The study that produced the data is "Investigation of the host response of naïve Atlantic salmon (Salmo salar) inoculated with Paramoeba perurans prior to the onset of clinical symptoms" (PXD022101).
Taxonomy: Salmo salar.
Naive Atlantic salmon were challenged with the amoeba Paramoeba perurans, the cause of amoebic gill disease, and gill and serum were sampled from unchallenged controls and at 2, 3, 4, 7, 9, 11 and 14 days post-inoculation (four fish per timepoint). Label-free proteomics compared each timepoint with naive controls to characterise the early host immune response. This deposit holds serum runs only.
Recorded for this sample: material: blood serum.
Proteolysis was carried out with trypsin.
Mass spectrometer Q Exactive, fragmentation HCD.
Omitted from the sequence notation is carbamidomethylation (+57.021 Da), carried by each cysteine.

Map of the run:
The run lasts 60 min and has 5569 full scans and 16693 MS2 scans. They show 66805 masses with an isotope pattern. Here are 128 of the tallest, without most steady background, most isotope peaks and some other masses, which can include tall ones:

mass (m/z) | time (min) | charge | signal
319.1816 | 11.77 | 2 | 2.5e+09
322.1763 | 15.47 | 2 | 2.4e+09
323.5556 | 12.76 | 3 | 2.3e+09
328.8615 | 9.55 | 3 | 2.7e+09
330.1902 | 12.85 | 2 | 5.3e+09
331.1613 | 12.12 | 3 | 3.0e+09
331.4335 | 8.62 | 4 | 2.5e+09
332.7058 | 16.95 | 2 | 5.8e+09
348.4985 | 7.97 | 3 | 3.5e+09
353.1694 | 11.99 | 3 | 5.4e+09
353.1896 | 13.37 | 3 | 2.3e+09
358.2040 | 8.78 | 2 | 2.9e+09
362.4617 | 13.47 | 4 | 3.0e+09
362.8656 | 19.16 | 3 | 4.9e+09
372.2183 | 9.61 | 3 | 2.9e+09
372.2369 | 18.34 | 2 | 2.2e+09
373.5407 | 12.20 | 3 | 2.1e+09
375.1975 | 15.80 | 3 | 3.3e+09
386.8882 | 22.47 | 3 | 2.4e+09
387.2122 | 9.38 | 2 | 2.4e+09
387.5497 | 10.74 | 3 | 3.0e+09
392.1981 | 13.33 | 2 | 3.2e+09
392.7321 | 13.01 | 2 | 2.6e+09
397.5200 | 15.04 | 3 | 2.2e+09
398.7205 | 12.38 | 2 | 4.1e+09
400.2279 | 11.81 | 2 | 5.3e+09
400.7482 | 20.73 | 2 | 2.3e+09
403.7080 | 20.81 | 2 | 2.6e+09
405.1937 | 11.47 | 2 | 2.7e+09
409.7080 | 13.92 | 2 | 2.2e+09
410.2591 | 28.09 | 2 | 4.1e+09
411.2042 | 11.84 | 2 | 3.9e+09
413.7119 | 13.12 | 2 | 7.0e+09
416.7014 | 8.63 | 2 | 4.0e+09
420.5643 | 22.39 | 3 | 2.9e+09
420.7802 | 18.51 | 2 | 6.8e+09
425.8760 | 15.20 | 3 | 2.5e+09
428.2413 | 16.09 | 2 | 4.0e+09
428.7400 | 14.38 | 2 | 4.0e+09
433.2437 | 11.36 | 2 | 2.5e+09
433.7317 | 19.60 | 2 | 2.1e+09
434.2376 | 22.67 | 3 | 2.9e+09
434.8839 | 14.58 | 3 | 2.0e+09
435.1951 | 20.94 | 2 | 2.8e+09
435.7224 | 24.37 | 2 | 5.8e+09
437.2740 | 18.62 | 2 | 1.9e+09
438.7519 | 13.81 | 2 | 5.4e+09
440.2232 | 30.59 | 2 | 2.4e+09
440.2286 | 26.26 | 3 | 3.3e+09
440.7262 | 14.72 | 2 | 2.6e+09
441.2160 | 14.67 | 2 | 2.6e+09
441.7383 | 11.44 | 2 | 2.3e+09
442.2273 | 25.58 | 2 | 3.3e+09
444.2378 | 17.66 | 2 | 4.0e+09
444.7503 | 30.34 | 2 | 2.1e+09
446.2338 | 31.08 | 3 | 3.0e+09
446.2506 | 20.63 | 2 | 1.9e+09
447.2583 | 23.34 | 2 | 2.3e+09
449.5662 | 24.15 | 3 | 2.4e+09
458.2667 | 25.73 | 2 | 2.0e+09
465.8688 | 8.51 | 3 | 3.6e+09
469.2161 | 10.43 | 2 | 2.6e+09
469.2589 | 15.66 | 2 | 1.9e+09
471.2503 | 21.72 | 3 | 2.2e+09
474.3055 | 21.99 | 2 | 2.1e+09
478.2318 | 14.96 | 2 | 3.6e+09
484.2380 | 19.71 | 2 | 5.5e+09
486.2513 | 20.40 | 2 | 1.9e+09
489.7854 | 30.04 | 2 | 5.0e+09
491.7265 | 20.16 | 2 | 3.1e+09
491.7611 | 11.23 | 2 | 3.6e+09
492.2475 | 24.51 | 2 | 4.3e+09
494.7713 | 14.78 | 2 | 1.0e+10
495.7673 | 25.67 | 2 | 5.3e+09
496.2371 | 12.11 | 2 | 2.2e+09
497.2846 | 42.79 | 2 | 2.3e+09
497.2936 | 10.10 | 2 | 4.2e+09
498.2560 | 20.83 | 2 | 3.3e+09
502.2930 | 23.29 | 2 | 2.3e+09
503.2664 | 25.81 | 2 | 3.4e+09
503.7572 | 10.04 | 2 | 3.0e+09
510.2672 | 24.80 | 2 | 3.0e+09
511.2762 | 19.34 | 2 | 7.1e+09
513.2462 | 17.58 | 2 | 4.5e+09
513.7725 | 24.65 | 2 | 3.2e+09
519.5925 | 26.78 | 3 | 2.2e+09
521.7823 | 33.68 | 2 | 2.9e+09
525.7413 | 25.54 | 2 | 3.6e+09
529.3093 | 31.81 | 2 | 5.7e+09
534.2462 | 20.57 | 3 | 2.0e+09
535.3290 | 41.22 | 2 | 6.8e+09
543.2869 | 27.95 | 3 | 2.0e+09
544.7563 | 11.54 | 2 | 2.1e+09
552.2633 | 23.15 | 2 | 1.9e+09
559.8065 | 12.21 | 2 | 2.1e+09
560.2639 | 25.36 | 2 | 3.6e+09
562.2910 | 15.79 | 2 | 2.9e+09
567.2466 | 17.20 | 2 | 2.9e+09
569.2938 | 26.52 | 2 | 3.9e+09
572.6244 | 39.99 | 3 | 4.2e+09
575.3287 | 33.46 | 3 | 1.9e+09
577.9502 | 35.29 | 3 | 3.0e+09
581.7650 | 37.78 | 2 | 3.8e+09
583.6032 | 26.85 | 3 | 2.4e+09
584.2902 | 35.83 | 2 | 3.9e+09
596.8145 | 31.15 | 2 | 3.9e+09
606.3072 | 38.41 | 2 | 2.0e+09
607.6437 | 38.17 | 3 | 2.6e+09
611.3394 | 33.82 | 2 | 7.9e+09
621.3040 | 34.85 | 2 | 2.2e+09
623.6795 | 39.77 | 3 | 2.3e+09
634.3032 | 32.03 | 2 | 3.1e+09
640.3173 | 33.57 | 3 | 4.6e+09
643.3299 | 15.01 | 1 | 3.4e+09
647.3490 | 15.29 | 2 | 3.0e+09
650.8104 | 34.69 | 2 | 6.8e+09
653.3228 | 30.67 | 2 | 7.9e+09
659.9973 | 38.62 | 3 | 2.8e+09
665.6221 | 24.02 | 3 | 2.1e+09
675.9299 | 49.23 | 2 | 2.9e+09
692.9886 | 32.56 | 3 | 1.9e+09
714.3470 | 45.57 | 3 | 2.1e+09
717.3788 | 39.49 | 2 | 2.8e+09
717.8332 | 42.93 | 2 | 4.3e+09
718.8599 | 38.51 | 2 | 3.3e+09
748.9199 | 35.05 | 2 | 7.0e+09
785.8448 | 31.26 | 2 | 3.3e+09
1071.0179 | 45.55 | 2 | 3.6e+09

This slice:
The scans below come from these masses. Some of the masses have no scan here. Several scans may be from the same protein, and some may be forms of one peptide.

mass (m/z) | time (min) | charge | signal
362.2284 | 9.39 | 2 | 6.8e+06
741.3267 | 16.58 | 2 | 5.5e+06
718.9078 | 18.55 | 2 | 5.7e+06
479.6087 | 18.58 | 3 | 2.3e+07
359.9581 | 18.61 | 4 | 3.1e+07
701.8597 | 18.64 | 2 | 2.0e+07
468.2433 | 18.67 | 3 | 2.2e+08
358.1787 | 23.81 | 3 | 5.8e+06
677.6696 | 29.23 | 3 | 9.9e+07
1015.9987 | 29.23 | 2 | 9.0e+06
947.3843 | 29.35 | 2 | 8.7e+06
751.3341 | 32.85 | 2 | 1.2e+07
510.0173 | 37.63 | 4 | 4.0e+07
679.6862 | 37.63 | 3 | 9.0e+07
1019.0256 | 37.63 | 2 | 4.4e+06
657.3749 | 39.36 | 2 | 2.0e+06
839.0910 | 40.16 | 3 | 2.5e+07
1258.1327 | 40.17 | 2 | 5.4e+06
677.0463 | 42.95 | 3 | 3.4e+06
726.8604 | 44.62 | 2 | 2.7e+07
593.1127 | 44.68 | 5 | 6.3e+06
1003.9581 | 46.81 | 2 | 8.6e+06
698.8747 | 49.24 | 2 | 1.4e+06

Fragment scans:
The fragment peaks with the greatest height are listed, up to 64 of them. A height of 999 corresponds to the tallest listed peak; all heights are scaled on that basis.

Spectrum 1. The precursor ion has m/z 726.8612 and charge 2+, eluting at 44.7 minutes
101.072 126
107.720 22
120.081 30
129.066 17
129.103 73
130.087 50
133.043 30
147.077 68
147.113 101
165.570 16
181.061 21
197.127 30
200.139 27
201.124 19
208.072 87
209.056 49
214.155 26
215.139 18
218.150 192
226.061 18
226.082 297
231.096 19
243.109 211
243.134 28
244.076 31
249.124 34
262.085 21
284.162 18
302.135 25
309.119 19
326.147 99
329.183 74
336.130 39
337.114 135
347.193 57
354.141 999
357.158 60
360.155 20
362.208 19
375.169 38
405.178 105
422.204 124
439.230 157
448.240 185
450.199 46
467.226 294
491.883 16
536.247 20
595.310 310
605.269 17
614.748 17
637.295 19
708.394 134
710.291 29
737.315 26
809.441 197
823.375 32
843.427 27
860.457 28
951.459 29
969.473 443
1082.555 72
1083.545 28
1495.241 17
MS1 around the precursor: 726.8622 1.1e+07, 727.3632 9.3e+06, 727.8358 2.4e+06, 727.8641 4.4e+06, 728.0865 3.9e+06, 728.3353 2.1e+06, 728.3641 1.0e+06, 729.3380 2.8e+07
Proposed peptides: not identified

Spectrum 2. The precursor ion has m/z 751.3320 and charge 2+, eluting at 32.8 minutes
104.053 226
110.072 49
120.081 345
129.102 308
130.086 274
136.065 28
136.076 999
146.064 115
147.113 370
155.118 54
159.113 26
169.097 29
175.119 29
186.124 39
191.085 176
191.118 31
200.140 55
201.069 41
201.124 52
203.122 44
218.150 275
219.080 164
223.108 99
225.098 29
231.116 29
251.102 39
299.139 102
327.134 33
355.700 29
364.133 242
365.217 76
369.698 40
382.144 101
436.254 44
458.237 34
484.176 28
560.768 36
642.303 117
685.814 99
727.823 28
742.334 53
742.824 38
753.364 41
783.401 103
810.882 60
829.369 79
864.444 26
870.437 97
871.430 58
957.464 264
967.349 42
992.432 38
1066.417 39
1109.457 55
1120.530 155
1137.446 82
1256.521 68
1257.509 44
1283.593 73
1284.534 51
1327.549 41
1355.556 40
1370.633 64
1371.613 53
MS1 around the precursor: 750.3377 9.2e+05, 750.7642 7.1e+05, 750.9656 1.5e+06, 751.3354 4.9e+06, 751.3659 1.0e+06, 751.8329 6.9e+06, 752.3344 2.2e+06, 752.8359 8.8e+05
Proposed peptides: not identified

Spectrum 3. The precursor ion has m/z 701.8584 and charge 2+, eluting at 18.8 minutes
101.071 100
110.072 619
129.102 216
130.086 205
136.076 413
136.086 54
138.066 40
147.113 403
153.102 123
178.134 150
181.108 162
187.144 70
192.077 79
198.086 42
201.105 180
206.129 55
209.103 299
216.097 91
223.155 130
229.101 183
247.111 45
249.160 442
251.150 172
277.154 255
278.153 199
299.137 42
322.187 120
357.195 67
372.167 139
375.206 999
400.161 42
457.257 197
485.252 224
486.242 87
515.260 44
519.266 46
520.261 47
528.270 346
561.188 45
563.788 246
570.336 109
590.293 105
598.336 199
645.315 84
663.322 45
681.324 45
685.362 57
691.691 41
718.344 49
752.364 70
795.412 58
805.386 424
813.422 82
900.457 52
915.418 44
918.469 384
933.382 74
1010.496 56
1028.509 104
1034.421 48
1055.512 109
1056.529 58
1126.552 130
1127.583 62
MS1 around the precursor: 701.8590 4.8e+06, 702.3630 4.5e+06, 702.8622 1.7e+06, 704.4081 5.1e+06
Proposed peptides: {"LYAHLSQSQPMK": "99%"}
From: Plasma protease C1 inhibitor (LOC106602690, A0A1S3RGH0)
Annotated peaks: 147.113 = y1 | 278.153 = y2 | 375.206 = y3 | 590.293 = y5 | 718.344 = y6 | 805.386 = y7 | 918.469 = y8 | 1055.512 = y9 | 528.270 = y9 2+ | 1126.552 = y10 | 563.788 = y10 2+ | 645.315 = y11 2+ | 277.154 = b2 | 485.252 = b4 | 598.336 = b5 | 685.362 = b6 | 813.422 = b7 | 900.457 = b8 | 1028.509 = b9 | 129.102 = y1-H2O | 130.086 = y1-NH3 | 357.195 = y3-H2O | 486.242 = y4-NH3 | 519.266 = y9-H2O 2+ | 795.412 = b7-H2O | 1010.496 = b9-H2O | 249.160 = a2 | 457.257 = a4 | 570.336 = a5 | 181.108 = internal AH-CO | 198.086 = internal SQ-H2O | 201.105 = internal PM-CO | 209.103 = internal AH | 216.097 = internal SQ | 223.155 = internal HL-CO | 229.101 = internal PM | 251.150 = internal HL | 322.187 = internal AHL | 372.167 = internal YAH | 101.071 = Imm-Q | 110.072 = Imm-H | 136.076 = Imm-Y

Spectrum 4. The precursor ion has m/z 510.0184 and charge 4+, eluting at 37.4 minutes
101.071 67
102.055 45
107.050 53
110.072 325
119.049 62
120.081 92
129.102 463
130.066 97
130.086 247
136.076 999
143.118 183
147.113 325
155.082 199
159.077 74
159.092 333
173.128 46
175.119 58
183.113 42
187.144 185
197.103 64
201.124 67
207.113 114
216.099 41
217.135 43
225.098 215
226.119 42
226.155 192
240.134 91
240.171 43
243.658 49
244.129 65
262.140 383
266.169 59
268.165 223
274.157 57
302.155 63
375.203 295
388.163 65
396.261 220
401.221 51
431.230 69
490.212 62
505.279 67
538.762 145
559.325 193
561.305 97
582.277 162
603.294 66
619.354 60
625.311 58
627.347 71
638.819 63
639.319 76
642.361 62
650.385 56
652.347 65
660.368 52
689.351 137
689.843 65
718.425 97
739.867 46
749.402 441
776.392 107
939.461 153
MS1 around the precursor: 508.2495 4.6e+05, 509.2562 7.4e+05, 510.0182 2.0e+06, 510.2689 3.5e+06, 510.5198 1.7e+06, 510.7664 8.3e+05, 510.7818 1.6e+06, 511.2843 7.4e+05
Proposed peptides: {"KPGLYTTISHYSQWIDK": "99%"}
From: trypsin (LOC101448046, M4V2E4)
Annotated peaks: 147.113 = y1 | 262.140 = y2 | 561.305 = y4 | 776.392 = y6 | 939.461 = y7 | 538.762 = y8 2+ | 582.277 = y9 2+ | 638.819 = y10 2+ | 739.867 = y12 2+ | 226.155 = b2 | 396.261 = b4 | 559.325 = b5 | 660.368 = b6 | 129.102 = y1-H2O | 130.086 = y1-NH3 | 244.129 = y2-H2O | 642.361 = b6-H2O | 155.082 = internal PG | 173.128 = internal IS-CO | 183.113 = internal IS-H2O | 197.103 = internal SH-CO | 201.124 = internal IS | 216.099 = internal SQ | 225.098 = internal SH | 268.165 = internal PGL | 388.163 = internal SHY | 431.230 = internal PGLY | 101.071 = Imm-Q | 110.072 = Imm-H | 136.076 = Imm-Y | 159.092 = Imm-W | 639.319 = y10 2+ 13C

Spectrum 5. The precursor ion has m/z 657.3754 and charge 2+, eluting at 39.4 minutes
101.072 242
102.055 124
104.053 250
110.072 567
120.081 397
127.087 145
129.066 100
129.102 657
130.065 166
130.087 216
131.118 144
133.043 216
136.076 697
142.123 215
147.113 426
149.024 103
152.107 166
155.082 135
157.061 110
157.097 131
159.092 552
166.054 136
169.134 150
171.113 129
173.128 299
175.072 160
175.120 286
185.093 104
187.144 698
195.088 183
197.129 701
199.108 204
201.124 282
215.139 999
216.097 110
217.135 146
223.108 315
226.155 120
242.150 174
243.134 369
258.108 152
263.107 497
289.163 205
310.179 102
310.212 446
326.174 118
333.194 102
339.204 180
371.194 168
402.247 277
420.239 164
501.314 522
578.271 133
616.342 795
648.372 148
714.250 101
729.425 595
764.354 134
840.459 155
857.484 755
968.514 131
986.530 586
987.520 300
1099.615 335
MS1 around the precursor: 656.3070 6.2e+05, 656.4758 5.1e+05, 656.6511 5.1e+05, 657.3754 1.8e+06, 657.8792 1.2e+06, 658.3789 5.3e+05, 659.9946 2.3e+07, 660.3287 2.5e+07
Proposed peptides: {"LTLEQIDVINR": "99%"}
From: Dipeptidase (LOC106562419, A0A1S3KVV0)
Annotated peaks: 175.120 = y1 | 289.163 = y2 | 402.247 = y3 | 501.314 = y4 | 616.342 = y5 | 729.425 = y6 | 857.484 = y7 | 986.530 = y8 | 1099.615 = y9 | 215.139 = b2 | 840.459 = y7-NH3 | 420.239 = y7-H2O 2+ | 968.514 = y8-H2O | 197.129 = b2-H2O | 310.212 = b3-H2O | 187.144 = a2 | 648.372 = p-H2O 2+ | 242.150 = internal QI | 243.134 = internal LE | 258.108 = internal EQ | 371.194 = internal LEQ | 101.072 = Imm-Q | 102.055 = Imm-E

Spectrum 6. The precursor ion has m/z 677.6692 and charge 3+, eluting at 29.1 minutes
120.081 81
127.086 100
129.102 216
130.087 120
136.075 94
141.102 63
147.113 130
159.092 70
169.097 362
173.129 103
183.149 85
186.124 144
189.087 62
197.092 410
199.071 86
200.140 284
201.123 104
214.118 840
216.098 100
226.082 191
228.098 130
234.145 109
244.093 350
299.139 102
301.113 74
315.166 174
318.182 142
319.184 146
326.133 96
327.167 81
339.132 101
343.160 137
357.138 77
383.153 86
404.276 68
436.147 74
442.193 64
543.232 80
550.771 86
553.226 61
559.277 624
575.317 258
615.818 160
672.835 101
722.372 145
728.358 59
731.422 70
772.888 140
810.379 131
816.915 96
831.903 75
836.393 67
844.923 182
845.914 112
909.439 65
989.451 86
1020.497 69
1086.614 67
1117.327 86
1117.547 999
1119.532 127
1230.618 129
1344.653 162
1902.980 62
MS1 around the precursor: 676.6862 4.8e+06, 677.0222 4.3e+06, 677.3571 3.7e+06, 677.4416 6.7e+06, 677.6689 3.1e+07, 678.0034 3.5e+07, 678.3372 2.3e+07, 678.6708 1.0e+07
Proposed peptides: {"VNEGSTVNLPCERPPFSK": "99%"}
From: Plasma protease C1 inhibitor (LOC106602690, A0A1S3RGH0)
Annotated peaks: 147.113 = y1 | 234.145 = y2 | 575.317 = y5 | 731.422 = y6 | 1020.497 = y8 | 1117.547 = y9 | 559.277 = y9 2+ | 1230.618 = y10 | 615.818 = y10 2+ | 1344.653 = y11 | 672.835 = y11 2+ | 722.372 = y12 2+ | 772.888 = y13 2+ | 844.923 = y15 2+ | 909.439 = y16 2+ | 214.118 = b2 | 343.160 = b3 | 129.102 = y1-H2O | 130.087 = y1-NH3 | 550.771 = y9-NH3 2+ | 197.092 = b2-NH3 | 326.133 = b3-NH3 | 383.153 = b4-NH3 | 186.124 = a2 | 315.166 = a3 | 173.129 = internal TV-CO | 189.087 = internal ST | 201.123 = internal TV | 216.098 = internal NE-CO | 226.082 = internal NE-H2O | 244.093 = internal NE | 301.113 = internal NEG | 543.232 = internal PCER | 120.081 = Imm-F

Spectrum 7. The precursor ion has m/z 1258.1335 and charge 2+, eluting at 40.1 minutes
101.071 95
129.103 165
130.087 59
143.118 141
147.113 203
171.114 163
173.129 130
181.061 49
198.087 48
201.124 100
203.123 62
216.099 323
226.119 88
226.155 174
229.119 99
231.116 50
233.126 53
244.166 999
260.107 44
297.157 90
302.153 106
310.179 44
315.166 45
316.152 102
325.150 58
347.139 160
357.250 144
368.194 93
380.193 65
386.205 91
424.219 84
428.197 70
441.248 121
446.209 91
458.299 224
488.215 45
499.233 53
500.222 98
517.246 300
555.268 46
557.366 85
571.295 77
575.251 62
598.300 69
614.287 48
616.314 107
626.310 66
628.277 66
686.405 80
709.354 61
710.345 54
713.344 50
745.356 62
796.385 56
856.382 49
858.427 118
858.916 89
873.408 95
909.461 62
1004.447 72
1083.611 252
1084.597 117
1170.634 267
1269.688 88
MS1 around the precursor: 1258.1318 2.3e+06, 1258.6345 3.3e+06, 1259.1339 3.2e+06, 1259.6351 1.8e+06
Proposed peptides: {"AVSQMVEQMNQVSPQATEVTLPK": "99%"}
From: a variant or close relative of Plasma protease C1 inhibitor (LOC106602690, A0A1S3RGH0)
Annotated peaks: 147.113 = y1 | 244.166 = y2 | 357.250 = y3 | 458.299 = y4 | 557.366 = y5 | 686.405 = y6 | 1083.611 = y10 | 1170.634 = y11 | 171.114 = b2 | 386.205 = b4 | 517.246 = b5 | 616.314 = b6 | 745.356 = b7 | 873.408 = b8 | 1004.447 = b9 | 129.103 = y1-H2O | 130.087 = y1-NH3 | 226.155 = y2-H2O | 368.194 = b4-H2O | 499.233 = b5-H2O | 500.222 = b5-NH3 | 598.300 = b6-H2O | 856.382 = b8-NH3 | 143.118 = a2 | 173.129 = internal VT-CO | 198.087 = internal SQ-H2O | 201.124 = internal VT | 203.123 = internal MV-CO | 216.099 = internal SQ | 226.119 = internal PQ | 229.119 = internal VE | 231.116 = internal MV | 260.107 = internal QM | 297.157 = internal PQA | 315.166 = internal VSQ | 347.139 = internal SQM | 446.209 = internal VSQM | 488.215 = internal QMVE | 101.071 = Imm-Q

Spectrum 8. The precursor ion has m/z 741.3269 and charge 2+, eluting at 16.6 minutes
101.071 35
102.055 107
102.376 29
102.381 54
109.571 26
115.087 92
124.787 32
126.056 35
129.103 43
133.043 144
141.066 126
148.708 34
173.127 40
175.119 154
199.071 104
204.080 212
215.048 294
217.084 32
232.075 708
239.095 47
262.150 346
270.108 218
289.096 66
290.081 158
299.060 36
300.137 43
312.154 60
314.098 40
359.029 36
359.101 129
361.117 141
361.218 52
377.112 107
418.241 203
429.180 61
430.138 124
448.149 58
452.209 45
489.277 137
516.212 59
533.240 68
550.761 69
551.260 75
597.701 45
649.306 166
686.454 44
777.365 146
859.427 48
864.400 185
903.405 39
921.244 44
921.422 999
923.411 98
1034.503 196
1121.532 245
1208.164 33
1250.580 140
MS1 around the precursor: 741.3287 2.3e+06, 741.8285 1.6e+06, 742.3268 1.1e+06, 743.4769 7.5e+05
Proposed peptides: {"ACESLGSQCAGVSR": "99%"}
From: Apolipoprotein F (APOF, B5X1J5)
Annotated peaks: 175.119 = y1 | 262.150 = y2 | 361.218 = y3 | 418.241 = y4 | 489.277 = y5 | 649.306 = y6 | 777.365 = y7 | 864.400 = y8 | 921.422 = y9 | 1034.503 = y10 | 1121.532 = y11 | 1250.580 = y12 | 232.075 = b2 | 361.117 = b3 | 448.149 = b4 | 903.405 = y9-H2O | 452.209 = y9-H2O 2+ | 430.138 = b4-H2O | 204.080 = a2 | 199.071 = internal ES-H2O | 217.084 = internal ES | 289.096 = internal QC | 290.081 = internal CE | 359.101 = internal CES-H2O | 377.112 = internal CES | 101.071 = Imm-Q | 102.055 = Imm-E | 133.043 = Imm-C(cam)

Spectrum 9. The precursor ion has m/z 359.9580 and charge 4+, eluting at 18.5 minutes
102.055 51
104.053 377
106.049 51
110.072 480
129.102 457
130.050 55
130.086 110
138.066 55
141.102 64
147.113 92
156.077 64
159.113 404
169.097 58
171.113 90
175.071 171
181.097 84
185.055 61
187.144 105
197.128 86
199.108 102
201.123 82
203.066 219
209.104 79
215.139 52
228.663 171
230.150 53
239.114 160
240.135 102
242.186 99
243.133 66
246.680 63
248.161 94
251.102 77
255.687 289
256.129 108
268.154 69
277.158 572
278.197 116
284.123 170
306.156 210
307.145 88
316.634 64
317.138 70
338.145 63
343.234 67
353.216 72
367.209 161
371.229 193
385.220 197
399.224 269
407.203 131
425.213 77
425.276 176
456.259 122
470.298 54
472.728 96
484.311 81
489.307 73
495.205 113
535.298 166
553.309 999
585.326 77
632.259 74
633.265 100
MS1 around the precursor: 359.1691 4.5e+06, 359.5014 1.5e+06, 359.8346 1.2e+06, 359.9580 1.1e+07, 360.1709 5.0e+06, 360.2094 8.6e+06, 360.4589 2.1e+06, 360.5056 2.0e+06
Proposed peptides: {"IKELVDSVPAHTK": "99%"}
From: a variant or close relative of Plasma protease C1 inhibitor (LOC106602690, A0A1S3RGH0)
Annotated peaks: 147.113 = y1 | 248.161 = y2 | 385.220 = y3 | 456.259 = y4 | 553.309 = y5 | 277.158 = y5 2+ | 242.186 = b2 | 371.229 = b3 | 484.311 = b4 | 129.102 = y1-H2O | 130.086 = y1-NH3 | 230.150 = y2-H2O | 367.209 = y3-H2O | 535.298 = y5-H2O | 268.154 = y5-H2O 2+ | 353.216 = b3-H2O | 343.234 = a3 | 306.156 = internal PAH | 407.203 = internal PAHT | 470.298 = internal KELV | 102.055 = Imm-E | 110.072 = Imm-H

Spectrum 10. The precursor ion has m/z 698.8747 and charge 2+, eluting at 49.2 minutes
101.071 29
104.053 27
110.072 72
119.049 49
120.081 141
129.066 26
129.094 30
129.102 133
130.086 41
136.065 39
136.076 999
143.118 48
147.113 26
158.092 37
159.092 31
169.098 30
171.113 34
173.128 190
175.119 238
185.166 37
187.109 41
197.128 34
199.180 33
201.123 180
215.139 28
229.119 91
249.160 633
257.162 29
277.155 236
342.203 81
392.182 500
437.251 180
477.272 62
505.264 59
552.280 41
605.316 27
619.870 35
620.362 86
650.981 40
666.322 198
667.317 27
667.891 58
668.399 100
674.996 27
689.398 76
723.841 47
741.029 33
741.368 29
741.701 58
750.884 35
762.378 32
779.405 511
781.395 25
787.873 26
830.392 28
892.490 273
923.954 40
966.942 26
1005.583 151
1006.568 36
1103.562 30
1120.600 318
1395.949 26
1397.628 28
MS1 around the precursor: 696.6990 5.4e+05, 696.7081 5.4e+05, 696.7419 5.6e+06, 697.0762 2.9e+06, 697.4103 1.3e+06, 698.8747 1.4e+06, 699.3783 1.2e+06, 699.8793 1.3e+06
Proposed peptides: {"YLDLILNDYVR": "99%"}
From: Lysine--tRNA ligase (kars1, A0A1S3KTW4)
Annotated peaks: 175.119 = y1 | 437.251 = y3 | 552.280 = y4 | 666.322 = y5 | 779.405 = y6 | 892.490 = y7 | 1005.583 = y8 | 1120.600 = y9 | 277.155 = b2 | 392.182 = b3 | 505.264 = b4 | 158.092 = y1-NH3 | 257.162 = y2-NH3 | 762.378 = y6-NH3 | 249.160 = a2 | 477.272 = a4 | 201.123 = internal LD-CO | 229.119 = internal LD | 342.203 = internal LDL | 136.076 = Imm-Y

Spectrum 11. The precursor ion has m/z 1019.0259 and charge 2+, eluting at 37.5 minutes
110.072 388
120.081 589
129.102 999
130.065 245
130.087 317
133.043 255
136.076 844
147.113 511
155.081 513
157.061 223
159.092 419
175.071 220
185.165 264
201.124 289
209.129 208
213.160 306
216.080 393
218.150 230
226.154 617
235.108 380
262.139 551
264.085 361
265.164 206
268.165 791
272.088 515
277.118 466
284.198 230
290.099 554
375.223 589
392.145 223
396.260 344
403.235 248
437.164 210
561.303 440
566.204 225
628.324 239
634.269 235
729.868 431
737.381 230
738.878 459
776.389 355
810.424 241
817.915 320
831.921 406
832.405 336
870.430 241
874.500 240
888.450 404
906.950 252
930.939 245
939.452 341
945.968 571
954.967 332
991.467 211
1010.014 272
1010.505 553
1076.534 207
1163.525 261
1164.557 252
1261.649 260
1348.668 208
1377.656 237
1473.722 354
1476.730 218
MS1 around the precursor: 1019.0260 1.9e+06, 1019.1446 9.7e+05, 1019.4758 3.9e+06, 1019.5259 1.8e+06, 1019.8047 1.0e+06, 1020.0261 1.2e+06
The same neutral mass as scan 4, in a different charge state and at about the same time. Recurring here: that scan's b2, b4, y1, y2, y4, y6 and y7.
Proposed peptides: {"KPGLYTTISHYSQWIDK": "99%"}
From: trypsin (LOC101448046, M4V2E4)
Annotated peaks: 147.113 = y1 | 262.139 = y2 | 375.223 = y3 | 561.303 = y4 | 776.389 = y6 | 939.452 = y7 | 1076.534 = y8 | 1377.656 = y11 | 954.967 = y16 2+ | 226.154 = b2 | 396.260 = b4 | 874.500 = b8 | 1261.649 = b11 | 1348.668 = b12 | 1476.730 = b13 | 738.878 = b13 2+ | 831.921 = b14 2+ | 888.450 = b15 2+ | 945.968 = b16 2+ | 129.102 = y1-H2O | 130.087 = y1-NH3 | 209.129 = b2-NH3 | 265.164 = b3-H2O | 729.868 = b13-H2O 2+ | 1010.014 = p-H2O 2+ | 1010.505 = p-NH3 2+ | 155.081 = internal PG | 201.124 = internal IS | 268.165 = internal PGL | 110.072 = Imm-H | 136.076 = Imm-Y | 159.092 = Imm-W

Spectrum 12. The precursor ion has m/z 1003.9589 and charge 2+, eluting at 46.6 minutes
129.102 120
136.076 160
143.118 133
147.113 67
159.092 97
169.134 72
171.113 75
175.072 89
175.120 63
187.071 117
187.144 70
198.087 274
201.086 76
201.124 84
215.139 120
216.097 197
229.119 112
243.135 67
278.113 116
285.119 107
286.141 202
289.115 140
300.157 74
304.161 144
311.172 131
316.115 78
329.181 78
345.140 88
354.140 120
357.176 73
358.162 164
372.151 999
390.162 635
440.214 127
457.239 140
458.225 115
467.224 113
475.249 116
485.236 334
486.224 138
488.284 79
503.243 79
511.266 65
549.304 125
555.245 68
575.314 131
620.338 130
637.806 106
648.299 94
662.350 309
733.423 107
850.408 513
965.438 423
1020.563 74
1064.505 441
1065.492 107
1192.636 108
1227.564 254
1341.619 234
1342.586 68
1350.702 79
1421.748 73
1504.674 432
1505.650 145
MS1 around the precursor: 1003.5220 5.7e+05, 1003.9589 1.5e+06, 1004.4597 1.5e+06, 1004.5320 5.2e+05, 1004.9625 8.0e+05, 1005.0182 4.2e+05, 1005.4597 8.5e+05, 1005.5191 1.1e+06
Proposed peptides: not identified

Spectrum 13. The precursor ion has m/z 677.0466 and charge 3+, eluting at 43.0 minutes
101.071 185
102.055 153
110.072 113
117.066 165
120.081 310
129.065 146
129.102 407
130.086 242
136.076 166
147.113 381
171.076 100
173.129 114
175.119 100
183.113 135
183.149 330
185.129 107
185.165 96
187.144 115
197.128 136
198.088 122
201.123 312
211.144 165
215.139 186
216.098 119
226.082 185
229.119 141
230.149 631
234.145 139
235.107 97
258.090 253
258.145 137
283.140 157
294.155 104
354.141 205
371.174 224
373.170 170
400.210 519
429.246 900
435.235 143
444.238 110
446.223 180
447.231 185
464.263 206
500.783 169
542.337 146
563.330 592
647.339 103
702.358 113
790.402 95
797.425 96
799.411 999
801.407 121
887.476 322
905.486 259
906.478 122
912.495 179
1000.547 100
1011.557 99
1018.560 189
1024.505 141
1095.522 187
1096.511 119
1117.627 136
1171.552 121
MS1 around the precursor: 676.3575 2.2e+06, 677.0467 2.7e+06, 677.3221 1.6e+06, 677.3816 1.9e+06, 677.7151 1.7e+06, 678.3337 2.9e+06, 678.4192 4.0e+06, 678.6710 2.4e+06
Proposed peptides: {"GVLHGVPGSTLVIPCLPGQK": "99%"}
From: Plasma protease C1 inhibitor (LOC106602690, A0A1S3RGH0)
Annotated peaks: 147.113 = y1 | 429.246 = y4 | 542.337 = y5 | 702.358 = y6 | 799.411 = y7 | 400.210 = y7 2+ | 912.495 = y8 | 1011.557 = y9 | 464.263 = b5 | 563.330 = b6 | 905.486 = b10 | 1018.560 = b11 | 1117.627 = b12 | 130.086 = y1-NH3 | 258.145 = y2-NH3 | 887.476 = b10-H2O | 444.238 = b10-H2O 2+ | 1000.547 = b11-H2O | 500.783 = b11-H2O 2+ | 129.102 = a2 | 183.149 = internal IP-CO | 187.144 = internal TL-CO | 197.128 = internal VP | 211.144 = internal IP | 215.139 = internal TL | 258.090 = internal PC | 283.140 = internal PGQ | 294.155 = internal HGV | 371.174 = internal IPC | 101.071 = Imm-Q | 110.072 = Imm-H

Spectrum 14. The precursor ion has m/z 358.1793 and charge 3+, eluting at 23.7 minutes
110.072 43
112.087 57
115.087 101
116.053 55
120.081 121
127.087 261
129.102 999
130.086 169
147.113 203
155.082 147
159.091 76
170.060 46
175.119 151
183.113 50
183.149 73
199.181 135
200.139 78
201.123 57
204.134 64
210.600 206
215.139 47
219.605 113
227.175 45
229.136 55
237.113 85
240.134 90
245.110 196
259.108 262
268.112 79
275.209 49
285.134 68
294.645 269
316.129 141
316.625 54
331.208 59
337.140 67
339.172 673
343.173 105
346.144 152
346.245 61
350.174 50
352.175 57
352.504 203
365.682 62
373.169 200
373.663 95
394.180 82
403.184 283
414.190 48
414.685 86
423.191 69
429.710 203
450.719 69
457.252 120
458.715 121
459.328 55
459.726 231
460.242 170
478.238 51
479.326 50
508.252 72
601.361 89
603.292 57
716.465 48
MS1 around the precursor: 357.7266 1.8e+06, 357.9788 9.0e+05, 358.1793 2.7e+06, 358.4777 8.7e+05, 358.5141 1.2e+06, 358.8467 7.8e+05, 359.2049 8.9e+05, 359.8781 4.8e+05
Proposed peptides: not identified

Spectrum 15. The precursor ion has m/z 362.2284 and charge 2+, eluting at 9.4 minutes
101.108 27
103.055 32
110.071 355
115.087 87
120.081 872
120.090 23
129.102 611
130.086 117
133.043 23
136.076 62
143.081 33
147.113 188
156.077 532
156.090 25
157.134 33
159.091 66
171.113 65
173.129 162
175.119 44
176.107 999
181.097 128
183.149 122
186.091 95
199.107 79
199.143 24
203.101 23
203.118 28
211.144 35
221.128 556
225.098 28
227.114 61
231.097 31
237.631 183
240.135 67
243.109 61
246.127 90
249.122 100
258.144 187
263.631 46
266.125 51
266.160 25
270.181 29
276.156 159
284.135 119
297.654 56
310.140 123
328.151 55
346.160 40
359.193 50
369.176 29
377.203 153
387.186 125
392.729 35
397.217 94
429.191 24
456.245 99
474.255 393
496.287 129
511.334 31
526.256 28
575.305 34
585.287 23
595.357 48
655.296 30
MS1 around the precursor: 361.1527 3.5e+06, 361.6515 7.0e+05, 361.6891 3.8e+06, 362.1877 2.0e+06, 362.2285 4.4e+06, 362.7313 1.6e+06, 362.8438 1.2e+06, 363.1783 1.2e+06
Proposed peptides: {"KVVLGAH": "99%"}
From: trypsin (LOC101448046, M4V2E4)
Annotated peaks: 156.077 = y1 | 227.114 = y2 | 284.135 = y3 | 397.217 = y4 | 496.287 = y5 | 595.357 = y6 | 266.125 = y3-H2O | 211.144 = b2-NH3 | 101.108 = a1 | 110.071 = Imm-H

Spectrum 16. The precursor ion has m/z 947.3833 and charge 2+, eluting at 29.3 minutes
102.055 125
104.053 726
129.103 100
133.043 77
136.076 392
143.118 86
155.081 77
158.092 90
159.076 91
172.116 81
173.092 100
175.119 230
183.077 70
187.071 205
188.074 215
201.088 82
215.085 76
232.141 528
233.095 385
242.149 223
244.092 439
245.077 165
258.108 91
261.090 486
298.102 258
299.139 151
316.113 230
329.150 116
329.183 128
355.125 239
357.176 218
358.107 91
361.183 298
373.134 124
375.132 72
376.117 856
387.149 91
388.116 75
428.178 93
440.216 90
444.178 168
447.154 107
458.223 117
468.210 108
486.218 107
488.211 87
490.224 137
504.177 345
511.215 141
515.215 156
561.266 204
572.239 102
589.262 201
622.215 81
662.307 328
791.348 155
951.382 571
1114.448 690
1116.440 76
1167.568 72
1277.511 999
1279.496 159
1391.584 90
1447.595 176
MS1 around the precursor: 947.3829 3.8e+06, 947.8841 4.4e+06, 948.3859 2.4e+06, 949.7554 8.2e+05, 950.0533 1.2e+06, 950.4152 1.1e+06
Proposed peptides: {"MEDAGIYYCETAEEGR": "99%"}
From: a variant or close relative of Plasma protease C1 inhibitor (LOC106602690, A0A1S3RGH0)
Annotated peaks: 175.119 = y1 | 232.141 = y2 | 361.183 = y3 | 490.224 = y4 | 561.266 = y5 | 662.307 = y6 | 791.348 = y7 | 951.382 = y8 | 1114.448 = y9 | 1277.511 = y10 | 261.090 = b2 | 376.117 = b3 | 447.154 = b4 | 504.177 = b5 | 158.092 = y1-NH3 | 358.107 = b3-H2O | 233.095 = a2 | 155.081 = internal TA-H2O | 159.076 = internal DA-CO | 173.092 = internal TA | 183.077 = internal AE-H2O | 187.071 = internal DA | 201.088 = internal AE | 242.149 = internal AGI | 244.092 = internal DAG | 245.077 = internal ED | 298.102 = internal EDA-H2O | 316.113 = internal EDA | 357.176 = internal DAGI | 373.134 = internal EDAG | 387.149 = internal AEEG | 440.216 = internal IYY | 102.055 = Imm-E | 104.053 = Imm-M | 133.043 = Imm-C(cam) | 136.076 = Imm-Y

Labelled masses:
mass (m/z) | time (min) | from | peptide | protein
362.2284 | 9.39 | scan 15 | KVVLGAH | trypsin (M4V2E4)
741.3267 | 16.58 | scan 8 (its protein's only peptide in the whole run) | ACESLGSQCAGVSR | APOF (rests on one peptide)
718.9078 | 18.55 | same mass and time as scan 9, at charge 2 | IKELVDSVPAHTK | a variant or close relative of Plasma protease C1 inhibitor (A0A1S3RGH0)
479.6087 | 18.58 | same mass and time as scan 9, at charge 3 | IKELVDSVPAHTK | a variant or close relative of Plasma protease C1 inhibitor (A0A1S3RGH0)
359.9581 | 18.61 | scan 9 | IKELVDSVPAHTK | a variant or close relative of Plasma protease C1 inhibitor (A0A1S3RGH0)
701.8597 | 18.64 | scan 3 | LYAHLSQSQPMK | Plasma protease C1 inhibitor (A0A1S3RGH0)
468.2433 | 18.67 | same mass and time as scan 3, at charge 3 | LYAHLSQSQPMK | Plasma protease C1 inhibitor (A0A1S3RGH0)
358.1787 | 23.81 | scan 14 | unknown | -
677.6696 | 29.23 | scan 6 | VNEGSTVNLPCERPPFSK | Plasma protease C1 inhibitor (A0A1S3RGH0)
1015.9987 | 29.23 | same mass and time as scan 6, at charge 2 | VNEGSTVNLPCERPPFSK | Plasma protease C1 inhibitor (A0A1S3RGH0)
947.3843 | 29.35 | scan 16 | MEDAGIYYCETAEEGR | a variant or close relative of Plasma protease C1 inhibitor (A0A1S3RGH0)
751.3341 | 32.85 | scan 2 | unknown | -
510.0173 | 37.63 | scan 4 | KPGLYTTISHYSQWIDK | trypsin (M4V2E4)
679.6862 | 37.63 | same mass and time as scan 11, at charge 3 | KPGLYTTISHYSQWIDK | trypsin (M4V2E4)
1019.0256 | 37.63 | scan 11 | KPGLYTTISHYSQWIDK | trypsin (M4V2E4)
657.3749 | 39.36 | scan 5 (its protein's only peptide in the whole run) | LTLEQIDVINR | Dipeptidase (A0A1S3KVV0) (rests on one peptide)
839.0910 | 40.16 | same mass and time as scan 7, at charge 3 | AVSQMVEQMNQVSPQATEVTLPK | a variant or close relative of Plasma protease C1 inhibitor (A0A1S3RGH0)
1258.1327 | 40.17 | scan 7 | AVSQMVEQMNQVSPQATEVTLPK | a variant or close relative of Plasma protease C1 inhibitor (A0A1S3RGH0)
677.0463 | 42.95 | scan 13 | GVLHGVPGSTLVIPCLPGQK | Plasma protease C1 inhibitor (A0A1S3RGH0)
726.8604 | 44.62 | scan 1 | unknown | -
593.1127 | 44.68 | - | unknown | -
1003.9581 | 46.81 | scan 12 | unknown | -
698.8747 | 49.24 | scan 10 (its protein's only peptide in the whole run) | YLDLILNDYVR | kars1 (rests on one peptide)

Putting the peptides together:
- Scans 3, 6, 7, 9, 13 and 16: 6 peptides of Plasma protease C1 inhibitor (LOC106602690, A0A1S3RGH0) or of its close relatives.
- Scans 4, 11 and 15: 2 peptides of trypsin (LOC101448046, M4V2E4). These scans cover residues 41-47 and 199-215 of its 219 residues.